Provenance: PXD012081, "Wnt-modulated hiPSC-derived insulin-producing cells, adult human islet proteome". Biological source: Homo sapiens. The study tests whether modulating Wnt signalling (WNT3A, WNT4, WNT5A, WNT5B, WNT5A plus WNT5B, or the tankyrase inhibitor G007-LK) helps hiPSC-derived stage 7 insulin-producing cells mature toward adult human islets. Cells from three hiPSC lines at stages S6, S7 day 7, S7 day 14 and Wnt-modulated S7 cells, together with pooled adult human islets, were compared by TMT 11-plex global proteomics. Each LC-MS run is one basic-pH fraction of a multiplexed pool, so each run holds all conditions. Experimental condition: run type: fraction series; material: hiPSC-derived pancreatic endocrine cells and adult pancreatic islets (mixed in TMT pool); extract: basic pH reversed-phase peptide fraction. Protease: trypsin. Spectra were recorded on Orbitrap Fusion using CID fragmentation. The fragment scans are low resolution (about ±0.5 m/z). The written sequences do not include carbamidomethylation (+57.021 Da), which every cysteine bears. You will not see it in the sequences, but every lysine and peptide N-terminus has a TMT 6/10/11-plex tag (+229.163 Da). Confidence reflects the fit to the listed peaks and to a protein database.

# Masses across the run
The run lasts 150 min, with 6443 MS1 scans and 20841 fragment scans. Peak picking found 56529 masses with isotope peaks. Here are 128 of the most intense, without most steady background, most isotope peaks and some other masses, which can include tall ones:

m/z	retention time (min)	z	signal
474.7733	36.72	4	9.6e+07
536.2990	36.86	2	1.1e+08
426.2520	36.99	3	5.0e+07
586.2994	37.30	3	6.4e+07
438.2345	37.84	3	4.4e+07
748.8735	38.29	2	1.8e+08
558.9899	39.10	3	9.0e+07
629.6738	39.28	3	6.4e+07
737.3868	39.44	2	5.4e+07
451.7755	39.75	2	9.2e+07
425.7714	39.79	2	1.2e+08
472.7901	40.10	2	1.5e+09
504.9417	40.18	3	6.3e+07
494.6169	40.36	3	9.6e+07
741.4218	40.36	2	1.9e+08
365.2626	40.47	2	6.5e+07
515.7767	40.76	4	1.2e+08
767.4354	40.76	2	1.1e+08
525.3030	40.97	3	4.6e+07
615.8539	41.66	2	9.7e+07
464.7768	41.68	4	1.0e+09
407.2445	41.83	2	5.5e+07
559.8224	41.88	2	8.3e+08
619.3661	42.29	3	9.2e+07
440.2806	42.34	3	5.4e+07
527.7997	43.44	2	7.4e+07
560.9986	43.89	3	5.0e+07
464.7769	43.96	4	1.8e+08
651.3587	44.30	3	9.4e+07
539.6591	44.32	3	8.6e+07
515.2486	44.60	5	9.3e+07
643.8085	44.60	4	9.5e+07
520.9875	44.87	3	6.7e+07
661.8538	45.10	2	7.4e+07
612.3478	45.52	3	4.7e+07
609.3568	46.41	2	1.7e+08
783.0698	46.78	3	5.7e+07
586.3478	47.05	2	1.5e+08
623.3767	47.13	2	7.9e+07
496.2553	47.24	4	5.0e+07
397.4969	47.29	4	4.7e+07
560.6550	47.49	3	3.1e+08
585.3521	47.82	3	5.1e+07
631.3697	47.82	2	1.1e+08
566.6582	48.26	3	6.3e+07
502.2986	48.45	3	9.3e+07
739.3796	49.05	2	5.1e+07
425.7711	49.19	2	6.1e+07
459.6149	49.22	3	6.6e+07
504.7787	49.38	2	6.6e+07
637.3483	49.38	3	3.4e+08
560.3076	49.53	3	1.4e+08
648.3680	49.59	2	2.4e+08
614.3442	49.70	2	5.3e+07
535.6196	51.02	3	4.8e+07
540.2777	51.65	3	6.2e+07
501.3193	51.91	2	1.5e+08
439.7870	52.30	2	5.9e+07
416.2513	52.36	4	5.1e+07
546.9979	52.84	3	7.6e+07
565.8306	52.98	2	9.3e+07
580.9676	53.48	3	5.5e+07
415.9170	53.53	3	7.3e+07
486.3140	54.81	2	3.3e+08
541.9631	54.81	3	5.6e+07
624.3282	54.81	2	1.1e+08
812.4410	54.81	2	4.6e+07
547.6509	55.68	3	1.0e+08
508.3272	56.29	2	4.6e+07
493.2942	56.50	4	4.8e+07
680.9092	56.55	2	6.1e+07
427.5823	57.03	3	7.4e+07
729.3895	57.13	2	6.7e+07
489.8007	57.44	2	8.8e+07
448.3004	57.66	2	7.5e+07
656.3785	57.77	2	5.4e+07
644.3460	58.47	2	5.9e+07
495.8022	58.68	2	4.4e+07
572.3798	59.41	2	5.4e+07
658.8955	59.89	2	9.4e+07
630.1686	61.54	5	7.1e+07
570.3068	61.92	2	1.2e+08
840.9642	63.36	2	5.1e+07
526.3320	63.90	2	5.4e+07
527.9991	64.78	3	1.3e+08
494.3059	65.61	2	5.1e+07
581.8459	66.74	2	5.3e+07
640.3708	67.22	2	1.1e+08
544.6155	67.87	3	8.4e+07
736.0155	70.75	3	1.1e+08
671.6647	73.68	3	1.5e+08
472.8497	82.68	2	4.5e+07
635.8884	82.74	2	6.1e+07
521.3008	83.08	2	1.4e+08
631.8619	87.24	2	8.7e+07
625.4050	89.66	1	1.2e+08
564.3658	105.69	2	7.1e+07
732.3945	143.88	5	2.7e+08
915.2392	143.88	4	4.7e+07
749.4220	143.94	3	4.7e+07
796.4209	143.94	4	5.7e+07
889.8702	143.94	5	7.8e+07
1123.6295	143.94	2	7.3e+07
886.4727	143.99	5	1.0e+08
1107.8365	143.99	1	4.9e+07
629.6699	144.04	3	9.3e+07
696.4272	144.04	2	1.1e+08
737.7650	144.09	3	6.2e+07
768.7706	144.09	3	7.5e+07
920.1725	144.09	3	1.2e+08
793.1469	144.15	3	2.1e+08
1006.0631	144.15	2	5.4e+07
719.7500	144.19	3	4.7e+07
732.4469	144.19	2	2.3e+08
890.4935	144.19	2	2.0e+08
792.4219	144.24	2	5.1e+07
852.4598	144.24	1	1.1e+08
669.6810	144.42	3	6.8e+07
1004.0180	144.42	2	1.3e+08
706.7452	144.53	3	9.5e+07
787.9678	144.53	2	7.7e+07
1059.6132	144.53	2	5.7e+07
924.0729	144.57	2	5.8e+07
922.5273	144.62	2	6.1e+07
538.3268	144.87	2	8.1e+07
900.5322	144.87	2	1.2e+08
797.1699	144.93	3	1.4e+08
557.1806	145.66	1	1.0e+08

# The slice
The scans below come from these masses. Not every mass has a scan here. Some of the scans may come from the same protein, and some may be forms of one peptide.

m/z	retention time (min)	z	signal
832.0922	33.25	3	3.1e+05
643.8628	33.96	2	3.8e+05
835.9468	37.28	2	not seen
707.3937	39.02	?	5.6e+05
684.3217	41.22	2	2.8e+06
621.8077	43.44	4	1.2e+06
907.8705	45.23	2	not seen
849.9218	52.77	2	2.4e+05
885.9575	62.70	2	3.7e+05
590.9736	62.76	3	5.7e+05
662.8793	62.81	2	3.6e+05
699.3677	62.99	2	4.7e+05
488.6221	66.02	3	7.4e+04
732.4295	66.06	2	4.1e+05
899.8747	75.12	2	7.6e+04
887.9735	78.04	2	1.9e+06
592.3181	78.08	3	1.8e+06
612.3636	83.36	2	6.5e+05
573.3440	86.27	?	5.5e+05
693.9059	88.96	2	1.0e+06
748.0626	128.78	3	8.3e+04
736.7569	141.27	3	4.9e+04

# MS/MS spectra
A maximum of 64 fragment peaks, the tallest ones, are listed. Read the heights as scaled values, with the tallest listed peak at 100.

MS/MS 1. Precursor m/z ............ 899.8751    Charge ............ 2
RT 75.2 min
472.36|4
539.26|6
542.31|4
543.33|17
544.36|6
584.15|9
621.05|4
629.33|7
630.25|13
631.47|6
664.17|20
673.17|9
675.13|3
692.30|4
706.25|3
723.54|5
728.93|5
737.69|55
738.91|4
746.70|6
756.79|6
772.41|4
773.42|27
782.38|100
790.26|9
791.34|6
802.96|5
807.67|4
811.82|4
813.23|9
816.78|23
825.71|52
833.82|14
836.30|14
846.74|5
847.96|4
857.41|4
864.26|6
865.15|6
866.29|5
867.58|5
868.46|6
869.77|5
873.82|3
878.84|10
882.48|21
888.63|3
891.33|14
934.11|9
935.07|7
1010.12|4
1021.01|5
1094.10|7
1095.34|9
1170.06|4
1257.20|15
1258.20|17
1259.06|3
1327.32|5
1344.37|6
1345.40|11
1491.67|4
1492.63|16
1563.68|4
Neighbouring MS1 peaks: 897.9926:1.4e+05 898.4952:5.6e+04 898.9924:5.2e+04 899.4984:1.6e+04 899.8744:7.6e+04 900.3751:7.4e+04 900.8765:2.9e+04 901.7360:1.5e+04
Candidates:
1) NQASCGSCYSFASM - secure
From: Dipeptidyl peptidase 1 (CTSC, P53634)
What each peak is: b5-NH3 = 773.42; b3 = 543.33; b9 = 1257.20; b4 = 630.25; b5 = 790.26; b7 or y8-H2O = 934.11; b3 M+1 = 544.36; b5 M+1 = 791.34; b10 = 1344.37; b5-H2O = 772.41; b2 = 472.36; b11 = 1491.67; y5 = 542.31

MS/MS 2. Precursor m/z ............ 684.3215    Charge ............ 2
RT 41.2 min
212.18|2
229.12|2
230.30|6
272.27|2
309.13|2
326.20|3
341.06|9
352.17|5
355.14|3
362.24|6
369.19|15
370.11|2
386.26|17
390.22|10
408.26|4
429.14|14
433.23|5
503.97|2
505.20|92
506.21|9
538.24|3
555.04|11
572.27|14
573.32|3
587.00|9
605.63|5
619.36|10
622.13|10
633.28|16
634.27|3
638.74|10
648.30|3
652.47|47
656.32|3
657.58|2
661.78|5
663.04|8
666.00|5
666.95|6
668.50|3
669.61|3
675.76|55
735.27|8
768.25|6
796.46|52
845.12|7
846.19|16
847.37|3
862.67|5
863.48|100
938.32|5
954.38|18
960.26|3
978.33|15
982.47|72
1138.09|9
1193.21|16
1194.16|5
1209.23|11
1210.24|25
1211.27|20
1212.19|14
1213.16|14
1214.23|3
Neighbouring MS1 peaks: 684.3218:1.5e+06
Candidates:
1) CDQYWPNR - secure
From: Receptor-type tyrosine-protein phosphatase S (PTPRS, Q13332)
What each peak is: y6 = 863.48; b2 = 505.20; b5 = 982.47; p-H2O²⁺ = 675.76; b4 = 796.46; y3 = 386.26; b3 = 633.28; y3-NH3 = 369.19; y7 = 978.33; y4 = 572.27; b1 = 390.22; b2 M+1 = 506.21; y5 = 735.27; a1 = 362.24; b3 M+1 = 634.27; y4 M+1 = 573.32; y3-NH3 M+1 = 370.11

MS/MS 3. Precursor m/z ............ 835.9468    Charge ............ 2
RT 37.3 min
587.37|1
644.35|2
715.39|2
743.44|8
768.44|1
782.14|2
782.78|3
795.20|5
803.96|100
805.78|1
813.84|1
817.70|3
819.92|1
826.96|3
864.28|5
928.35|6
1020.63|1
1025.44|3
Candidates:
1) TQQGVPGQPM[+15.9949]NLR - probable
From: Receptor-type tyrosine-protein phosphatase S (PTPRS, Q13332)
What each peak is: b5 = 743.44; y8 = 928.35; b8 = 1025.44; p-H2O²⁺ = 826.96; b4 = 644.35; b3 = 587.37

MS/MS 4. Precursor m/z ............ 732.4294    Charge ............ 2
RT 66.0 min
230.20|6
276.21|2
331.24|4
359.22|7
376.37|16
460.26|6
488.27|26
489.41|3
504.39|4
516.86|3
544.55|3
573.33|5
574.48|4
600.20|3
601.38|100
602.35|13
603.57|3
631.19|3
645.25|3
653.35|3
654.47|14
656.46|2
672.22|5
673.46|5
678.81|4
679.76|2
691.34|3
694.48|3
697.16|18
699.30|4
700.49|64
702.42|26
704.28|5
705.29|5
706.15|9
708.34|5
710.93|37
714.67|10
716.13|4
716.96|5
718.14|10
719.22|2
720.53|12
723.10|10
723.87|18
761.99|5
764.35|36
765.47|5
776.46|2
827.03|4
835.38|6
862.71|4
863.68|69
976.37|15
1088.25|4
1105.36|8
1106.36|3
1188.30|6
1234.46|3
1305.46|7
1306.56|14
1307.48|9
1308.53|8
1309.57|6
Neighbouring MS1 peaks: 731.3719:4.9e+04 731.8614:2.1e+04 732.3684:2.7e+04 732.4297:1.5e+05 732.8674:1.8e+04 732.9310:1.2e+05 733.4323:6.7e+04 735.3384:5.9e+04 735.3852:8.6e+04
Candidates:
1) EEIVYPQK - secure
From: Solute carrier family 53 member 1 (XPR1, Q9UBH6)
What each peak is: y3 or b3 = 601.38; y5 = 863.68; b4 = 700.49; y4 = 764.35; b2 = 488.27; y1 = 376.37; y6 = 976.37; p-H2O²⁺ = 723.10; a2 = 460.26; y4 M+1 = 765.47; a3 = 573.33; y2 = 504.39; a1 = 331.24; b2 M+1 = 489.41

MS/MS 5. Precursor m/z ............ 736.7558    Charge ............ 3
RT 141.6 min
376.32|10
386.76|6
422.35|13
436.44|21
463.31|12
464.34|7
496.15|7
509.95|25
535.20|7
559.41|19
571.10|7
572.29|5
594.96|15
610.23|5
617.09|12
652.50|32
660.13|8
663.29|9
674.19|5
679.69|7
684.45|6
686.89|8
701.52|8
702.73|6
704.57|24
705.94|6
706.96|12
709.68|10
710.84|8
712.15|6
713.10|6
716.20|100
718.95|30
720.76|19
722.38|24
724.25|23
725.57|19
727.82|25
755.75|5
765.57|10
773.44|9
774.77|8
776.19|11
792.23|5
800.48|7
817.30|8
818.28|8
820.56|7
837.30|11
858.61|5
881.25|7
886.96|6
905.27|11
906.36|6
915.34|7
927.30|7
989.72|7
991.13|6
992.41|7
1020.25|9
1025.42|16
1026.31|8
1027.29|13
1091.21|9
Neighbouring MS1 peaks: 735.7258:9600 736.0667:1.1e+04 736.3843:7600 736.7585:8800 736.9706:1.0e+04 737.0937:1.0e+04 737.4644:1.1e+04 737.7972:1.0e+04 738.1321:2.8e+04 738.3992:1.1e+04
Candidates:
1) KAGGVFVADEIQVGFGR - secure
From: 5-phosphohydroxy-L-lysine phospho-lyase (PHYKPL, Q8IUZ5)
What each peak is: b9²⁺ = 652.50; y13²⁺ = 718.95; b6²⁺ = 509.95; b7²⁺ or a1 = 559.41; b8²⁺ = 594.96; b12²⁺ = 837.30; y8 = 905.27; y7 = 776.19; b11²⁺ = 773.44; y6 = 663.29; y10 = 1091.21; y9 = 1020.25; b14²⁺ = 915.34; y5 = 535.20; b13²⁺ = 886.96; b4²⁺ = 386.76; y8 M+1 = 906.36

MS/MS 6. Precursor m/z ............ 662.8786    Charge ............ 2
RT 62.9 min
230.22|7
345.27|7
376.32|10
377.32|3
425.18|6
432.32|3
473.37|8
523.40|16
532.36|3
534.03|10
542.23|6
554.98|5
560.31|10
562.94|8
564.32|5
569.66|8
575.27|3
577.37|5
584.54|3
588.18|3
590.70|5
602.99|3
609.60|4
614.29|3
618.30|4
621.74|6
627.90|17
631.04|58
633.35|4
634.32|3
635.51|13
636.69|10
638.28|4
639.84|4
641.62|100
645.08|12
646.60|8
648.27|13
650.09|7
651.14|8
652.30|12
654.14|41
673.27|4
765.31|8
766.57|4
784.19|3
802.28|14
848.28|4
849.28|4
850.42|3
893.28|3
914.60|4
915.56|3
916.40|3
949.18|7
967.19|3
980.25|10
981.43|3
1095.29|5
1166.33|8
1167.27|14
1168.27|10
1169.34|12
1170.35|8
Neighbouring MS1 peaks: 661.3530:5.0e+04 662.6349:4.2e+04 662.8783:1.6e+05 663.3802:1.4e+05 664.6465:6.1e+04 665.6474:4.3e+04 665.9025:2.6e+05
Candidates:
1) DSQLEFK - secure
From: Tectonin beta-propeller repeat-containing protein 1 (TECPR1, Q7Z6L1)
What each peak is: p-H2O²⁺ = 654.14; y2 = 523.40; b5 = 802.28; y3 = 652.30; y6 = 980.25; y1 = 376.32; b3 = 560.31; y4 = 765.31; b1 = 345.27; b3-H2O = 542.23; b4 = 673.27; b5-H2O = 784.19; b2 = 432.32; y6 M+1 = 981.43; a3 = 532.36; y1 M+1 = 377.32

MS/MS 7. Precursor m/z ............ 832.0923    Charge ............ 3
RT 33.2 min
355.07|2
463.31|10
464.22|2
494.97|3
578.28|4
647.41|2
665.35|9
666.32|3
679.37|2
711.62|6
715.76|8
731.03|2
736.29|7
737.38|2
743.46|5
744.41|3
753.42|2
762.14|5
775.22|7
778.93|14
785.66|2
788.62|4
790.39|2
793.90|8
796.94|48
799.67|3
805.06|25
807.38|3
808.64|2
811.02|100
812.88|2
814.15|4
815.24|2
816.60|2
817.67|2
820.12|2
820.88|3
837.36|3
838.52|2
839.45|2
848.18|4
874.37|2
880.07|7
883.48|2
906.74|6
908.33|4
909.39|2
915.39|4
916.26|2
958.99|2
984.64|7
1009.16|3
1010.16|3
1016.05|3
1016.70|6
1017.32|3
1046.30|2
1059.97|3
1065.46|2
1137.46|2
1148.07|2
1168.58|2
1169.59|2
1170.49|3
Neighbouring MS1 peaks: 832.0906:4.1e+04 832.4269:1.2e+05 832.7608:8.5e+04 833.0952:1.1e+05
Candidates:
1) M[+15.9949]RPNSNTPVNETATASDSK - secure
From: Zinc finger protein 609 (ZNF609, O15014)
What each peak is: y2 = 463.31; y4 = 665.35; y12-H2O²⁺ = 715.76; b12²⁺ = 793.90; b14²⁺ = 880.07; y5 = 736.29; b11²⁺ = 743.46; b15²⁺ = 915.39; y3 = 578.28; y4 M+1 = 666.32; y6 = 837.36; b16²⁺ = 958.99; y5 M+1 = 737.38; y2 M+1 = 464.22

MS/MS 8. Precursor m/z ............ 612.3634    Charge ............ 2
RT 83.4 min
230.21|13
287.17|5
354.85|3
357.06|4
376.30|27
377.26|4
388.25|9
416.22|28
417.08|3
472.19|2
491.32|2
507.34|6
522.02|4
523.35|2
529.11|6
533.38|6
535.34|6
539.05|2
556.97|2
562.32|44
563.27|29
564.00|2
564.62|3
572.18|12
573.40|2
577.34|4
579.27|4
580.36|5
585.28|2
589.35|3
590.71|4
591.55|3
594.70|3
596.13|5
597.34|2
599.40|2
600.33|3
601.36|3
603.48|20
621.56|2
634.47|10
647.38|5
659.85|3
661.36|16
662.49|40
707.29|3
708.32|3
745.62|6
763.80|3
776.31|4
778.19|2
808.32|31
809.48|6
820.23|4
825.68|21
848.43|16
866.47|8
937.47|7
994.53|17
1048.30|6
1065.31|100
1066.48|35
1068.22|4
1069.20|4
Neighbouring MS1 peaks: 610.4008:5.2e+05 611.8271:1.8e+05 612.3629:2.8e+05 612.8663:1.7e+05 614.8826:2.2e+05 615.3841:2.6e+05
Candidates: not identified

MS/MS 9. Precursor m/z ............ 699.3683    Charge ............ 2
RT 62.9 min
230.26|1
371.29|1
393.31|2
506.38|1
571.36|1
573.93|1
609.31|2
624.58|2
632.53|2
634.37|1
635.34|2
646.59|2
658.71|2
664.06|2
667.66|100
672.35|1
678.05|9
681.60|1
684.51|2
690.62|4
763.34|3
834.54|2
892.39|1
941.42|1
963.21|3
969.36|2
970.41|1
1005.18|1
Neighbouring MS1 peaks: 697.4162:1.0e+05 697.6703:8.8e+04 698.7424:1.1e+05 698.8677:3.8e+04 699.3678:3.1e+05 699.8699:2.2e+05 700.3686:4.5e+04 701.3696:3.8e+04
Candidates:
1) YIQEAEM[+15.9949]LR - probable
From: Cleavage stimulation factor subunit 1 (CSTF1, Q05048)
What each peak is: p-H2O²⁺ = 690.62; b4 = 763.34

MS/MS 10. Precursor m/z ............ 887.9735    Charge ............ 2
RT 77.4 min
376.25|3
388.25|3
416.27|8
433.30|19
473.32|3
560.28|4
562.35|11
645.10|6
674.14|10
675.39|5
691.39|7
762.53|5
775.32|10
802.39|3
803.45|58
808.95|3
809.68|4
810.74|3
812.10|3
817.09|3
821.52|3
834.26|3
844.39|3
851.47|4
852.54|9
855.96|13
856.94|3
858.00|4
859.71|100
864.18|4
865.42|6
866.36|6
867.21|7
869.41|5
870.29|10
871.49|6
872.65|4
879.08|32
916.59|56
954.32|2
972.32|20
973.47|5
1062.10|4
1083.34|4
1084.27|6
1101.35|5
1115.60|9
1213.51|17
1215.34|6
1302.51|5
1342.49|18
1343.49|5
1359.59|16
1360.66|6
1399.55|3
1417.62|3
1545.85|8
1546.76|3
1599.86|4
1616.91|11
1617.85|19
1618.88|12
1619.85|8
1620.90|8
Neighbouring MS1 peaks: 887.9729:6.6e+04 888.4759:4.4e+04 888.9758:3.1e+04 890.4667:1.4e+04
Candidates:
1) WGSNELPAEEGK - secure
From: Sarcoplasmic/endoplasmic reticulum calcium ATPase 2 (ATP2A2, P16615)
What each peak is: y6 = 859.71; b5 = 803.45; b6 = 916.59; p-H2O²⁺ = 879.08; y7 = 972.32; y2 = 433.30; b10 = 1342.49; b9 = 1213.51; y11 = 1359.59; y3 = 562.35; b4 = 674.14; a5 = 775.32; y4 = 691.39; y11 M+1 = 1360.66; y5 = 762.53; b10 M+1 = 1343.49; y7 M+1 = 973.47; b3 = 560.28; a1 = 388.25; b2 = 473.32; y1 = 376.25; b11 = 1399.55

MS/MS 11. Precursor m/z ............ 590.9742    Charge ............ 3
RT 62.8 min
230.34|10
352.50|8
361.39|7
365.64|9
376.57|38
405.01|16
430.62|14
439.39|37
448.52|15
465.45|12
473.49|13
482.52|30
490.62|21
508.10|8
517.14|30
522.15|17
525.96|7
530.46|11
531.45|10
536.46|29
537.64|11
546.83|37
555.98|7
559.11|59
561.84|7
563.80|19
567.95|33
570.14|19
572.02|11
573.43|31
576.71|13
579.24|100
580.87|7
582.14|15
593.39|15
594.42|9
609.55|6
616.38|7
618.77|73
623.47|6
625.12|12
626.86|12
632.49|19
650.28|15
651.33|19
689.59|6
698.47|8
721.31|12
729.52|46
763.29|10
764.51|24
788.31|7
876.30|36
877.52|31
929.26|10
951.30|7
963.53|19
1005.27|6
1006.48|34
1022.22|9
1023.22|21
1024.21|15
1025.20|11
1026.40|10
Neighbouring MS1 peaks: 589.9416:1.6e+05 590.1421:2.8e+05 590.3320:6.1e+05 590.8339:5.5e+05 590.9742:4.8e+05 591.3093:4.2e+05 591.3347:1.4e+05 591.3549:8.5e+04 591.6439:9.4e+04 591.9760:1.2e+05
Candidates:
1) EEQLFSSQGCK - secure
From: Torsin-3A (TOR3A, Q9H497)
What each peak is: b9²⁺ = 618.77; b4 = 729.52; y1 = 376.57; b6²⁺ = 482.52; y2 = 536.46; b6 = 963.53; y7²⁺ = 522.15; y5²⁺ = 405.01; y6²⁺ = 448.52; y3 = 593.39; b6-H2O²⁺ = 473.49; y4 = 721.31; y2 M+1 = 537.64; b8-H2O²⁺ = 580.87; b3 = 616.38; y4²⁺ = 361.39; b7²⁺ = 525.96; b10-H2O²⁺ = 689.59; b9-H2O²⁺ = 609.55

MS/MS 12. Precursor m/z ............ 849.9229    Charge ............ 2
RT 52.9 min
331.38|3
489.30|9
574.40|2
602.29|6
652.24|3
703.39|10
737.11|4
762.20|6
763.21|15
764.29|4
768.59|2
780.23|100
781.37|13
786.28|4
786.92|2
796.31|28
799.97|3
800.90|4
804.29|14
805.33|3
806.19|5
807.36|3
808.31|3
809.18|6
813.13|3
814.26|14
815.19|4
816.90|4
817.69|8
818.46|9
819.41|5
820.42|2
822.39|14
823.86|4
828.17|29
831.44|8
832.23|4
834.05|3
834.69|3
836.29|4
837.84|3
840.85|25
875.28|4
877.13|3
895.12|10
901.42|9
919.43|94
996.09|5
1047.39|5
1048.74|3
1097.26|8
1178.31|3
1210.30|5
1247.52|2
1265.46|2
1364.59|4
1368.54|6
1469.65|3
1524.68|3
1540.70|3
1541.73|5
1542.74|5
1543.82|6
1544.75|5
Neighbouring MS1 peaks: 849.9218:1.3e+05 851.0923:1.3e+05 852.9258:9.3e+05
Candidates:
1) TGTLTTN[+0.9840]QMSVCR - secure
From: Sarcoplasmic/endoplasmic reticulum calcium ATPase 2 (ATP2A2, P16615) (or a close relative)
What each peak is: y6 = 780.23; b7 = 919.43; p-H2O²⁺ = 840.85; y6-NH3 = 763.21; b6 = 804.29; y6 M+1 = 781.37; y7 = 895.12; b5 = 703.39; b3 = 489.30; b7-H2O = 901.42; y9 = 1097.26; y6-H2O = 762.20; b4 = 602.29; y12 = 1368.54; b8 = 1047.39; b11 = 1364.59; b6-H2O = 786.28; y6-NH3 M+1 = 764.29; y5 = 652.24; b12 = 1524.68; b6 M+1 = 805.33; b10-H2O = 1247.52; a4 = 574.40; b10 = 1265.46

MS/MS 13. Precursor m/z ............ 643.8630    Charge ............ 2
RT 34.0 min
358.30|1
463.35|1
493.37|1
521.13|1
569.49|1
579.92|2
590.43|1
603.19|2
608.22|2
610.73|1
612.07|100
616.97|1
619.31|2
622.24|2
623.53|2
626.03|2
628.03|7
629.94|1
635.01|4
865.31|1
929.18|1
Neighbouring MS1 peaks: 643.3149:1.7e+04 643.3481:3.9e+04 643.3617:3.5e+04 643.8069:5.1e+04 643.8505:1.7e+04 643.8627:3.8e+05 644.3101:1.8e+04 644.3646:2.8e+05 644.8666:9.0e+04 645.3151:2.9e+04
Candidates:
1) QYM[+15.9949]GVSK - probable
From: U3 small nucleolar RNA-associated protein 4 homolog (UTP4, Q969X6)
What each peak is: p-H2O²⁺ = 635.01; y4 = 619.31

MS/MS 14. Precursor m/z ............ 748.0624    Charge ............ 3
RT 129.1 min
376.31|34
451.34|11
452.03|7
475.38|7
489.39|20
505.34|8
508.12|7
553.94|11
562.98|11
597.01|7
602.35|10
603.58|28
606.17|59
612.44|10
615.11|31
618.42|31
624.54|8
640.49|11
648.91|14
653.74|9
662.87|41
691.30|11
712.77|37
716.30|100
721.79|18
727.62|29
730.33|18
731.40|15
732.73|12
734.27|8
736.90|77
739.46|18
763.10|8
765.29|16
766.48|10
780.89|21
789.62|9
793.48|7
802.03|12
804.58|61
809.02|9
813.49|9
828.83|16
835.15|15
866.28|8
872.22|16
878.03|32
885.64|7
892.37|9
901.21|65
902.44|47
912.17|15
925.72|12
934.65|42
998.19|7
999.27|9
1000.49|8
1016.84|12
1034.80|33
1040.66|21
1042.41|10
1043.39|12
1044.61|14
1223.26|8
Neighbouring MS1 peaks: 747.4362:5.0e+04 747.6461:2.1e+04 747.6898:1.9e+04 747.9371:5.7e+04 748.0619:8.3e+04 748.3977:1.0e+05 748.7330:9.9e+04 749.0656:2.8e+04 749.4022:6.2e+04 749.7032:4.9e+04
Candidates:
1) TSALYFSQTIPISEHYR - secure
From: tRNA-queuosine alpha-mannosyltransferase (GTDC1, Q4AE62)
What each peak is: y7 = 901.21; y6 = 804.58; b16²⁺ = 1034.80; b9²⁺ = 615.11; b3 = 489.39; y12²⁺ = 739.46; b5 = 765.29; y5 = 691.30; y7²⁺ = 451.34; b5 M+1 = 766.48; b4 = 602.35; y3 = 475.38; y8²⁺ = 508.12

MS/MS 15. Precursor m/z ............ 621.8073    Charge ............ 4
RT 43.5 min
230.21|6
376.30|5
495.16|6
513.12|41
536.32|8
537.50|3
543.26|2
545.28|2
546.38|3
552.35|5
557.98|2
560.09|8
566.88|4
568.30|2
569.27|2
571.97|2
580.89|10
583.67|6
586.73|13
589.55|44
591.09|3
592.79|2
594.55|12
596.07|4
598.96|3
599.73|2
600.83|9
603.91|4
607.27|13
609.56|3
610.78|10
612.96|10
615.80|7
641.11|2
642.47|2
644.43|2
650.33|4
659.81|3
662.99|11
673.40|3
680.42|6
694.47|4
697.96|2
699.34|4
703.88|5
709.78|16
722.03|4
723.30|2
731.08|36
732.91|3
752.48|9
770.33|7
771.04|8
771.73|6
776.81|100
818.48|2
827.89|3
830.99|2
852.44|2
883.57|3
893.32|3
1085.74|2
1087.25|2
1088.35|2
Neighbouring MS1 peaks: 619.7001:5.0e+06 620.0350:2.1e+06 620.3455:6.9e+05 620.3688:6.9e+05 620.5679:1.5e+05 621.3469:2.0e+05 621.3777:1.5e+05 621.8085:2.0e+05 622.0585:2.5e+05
Candidates: no peptide assigned

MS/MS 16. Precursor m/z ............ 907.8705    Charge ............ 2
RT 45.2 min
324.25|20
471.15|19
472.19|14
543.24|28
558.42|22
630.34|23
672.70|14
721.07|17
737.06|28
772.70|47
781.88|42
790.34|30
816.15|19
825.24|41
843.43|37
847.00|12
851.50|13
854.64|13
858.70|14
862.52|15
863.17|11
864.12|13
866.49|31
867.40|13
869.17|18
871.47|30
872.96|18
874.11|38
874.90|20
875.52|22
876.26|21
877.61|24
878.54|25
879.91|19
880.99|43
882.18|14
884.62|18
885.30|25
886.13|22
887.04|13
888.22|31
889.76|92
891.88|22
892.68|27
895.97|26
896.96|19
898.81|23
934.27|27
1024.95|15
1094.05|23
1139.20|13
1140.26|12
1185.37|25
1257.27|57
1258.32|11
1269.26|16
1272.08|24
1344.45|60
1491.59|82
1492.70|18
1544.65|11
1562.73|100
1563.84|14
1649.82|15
Against scan 1, the neutral mass is about 15.99 Da heavier. The peaks in common include scan 1's b3, b4, b5, b9, b10 and b11.
Candidates:
1) NQASCGSCYSFASM[+15.9949] - secure
From: Dipeptidyl peptidase 1 (CTSC, P53634)
What each peak is: b12 = 1562.73; b11 = 1491.59; b10 = 1344.45; b9 = 1257.27; y7 = 880.99; b5 = 790.34; b3 = 543.24; b7 = 934.27; y10 = 1185.37; b4 = 630.34; p-H2O²⁺ = 898.81; y3 = 324.25; y4 = 471.15; b11 M+1 = 1492.70; y6 = 721.07; b12 M+1 = 1563.84; y7 M+1 = 882.18; y7-H2O = 863.17; b9 M+1 = 1258.32; b12-H2O = 1544.65

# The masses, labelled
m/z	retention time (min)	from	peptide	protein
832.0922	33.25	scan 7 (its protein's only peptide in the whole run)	M[+15.9949]RPNSNTPVNETATASDSK	ZNF609 (rests on one peptide)
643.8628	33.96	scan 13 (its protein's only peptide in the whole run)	QYM[+15.9949]GVSK	UTP4 (rests on one peptide)
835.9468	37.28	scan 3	TQQGVPGQPM[+15.9949]NLR	PTPRS
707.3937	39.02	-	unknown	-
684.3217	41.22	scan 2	CDQYWPNR	PTPRS
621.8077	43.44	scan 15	unknown	-
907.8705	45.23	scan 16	NQASCGSCYSFASM[+15.9949]	CTSC
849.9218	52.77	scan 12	TGTLTTN[+0.9840]QMSVCR	ATP2A2 (or a close relative)
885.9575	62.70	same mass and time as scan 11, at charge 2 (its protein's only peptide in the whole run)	EEQLFSSQGCK	TOR3A (rests on one peptide)
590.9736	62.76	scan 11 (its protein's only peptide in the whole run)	EEQLFSSQGCK	TOR3A (rests on one peptide)
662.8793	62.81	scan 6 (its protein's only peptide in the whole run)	DSQLEFK	TECPR1 (rests on one peptide)
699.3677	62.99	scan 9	YIQEAEM[+15.9949]LR	CSTF1
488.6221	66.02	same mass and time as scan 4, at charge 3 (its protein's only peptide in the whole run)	EEIVYPQK	XPR1 (rests on one peptide)
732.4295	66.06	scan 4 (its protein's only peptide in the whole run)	EEIVYPQK	XPR1 (rests on one peptide)
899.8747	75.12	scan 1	NQASCGSCYSFASM	CTSC
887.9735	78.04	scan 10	WGSNELPAEEGK	ATP2A2
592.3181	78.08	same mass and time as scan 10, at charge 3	WGSNELPAEEGK	ATP2A2
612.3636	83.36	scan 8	unknown	-
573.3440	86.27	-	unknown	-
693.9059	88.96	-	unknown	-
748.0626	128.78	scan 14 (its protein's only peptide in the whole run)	TSALYFSQTIPISEHYR	GTDC1 (rests on one peptide)
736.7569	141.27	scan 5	KAGGVFVADEIQVGFGR	PHYKPL

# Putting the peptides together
- Scans 2 and 3: 2 peptides of Receptor-type tyrosine-protein phosphatase S (PTPRS, Q13332). These scans cover residues 520-532 and 1501-1508 of its 1948 residues.
- Scans 10 and 12: 2 peptides of Sarcoplasmic/endoplasmic reticulum calcium ATPase 2 (ATP2A2, P16615). These scans cover residues 36-47 and 353-365 of its 1042 residues. 1 of the peptides could also come from a close relative.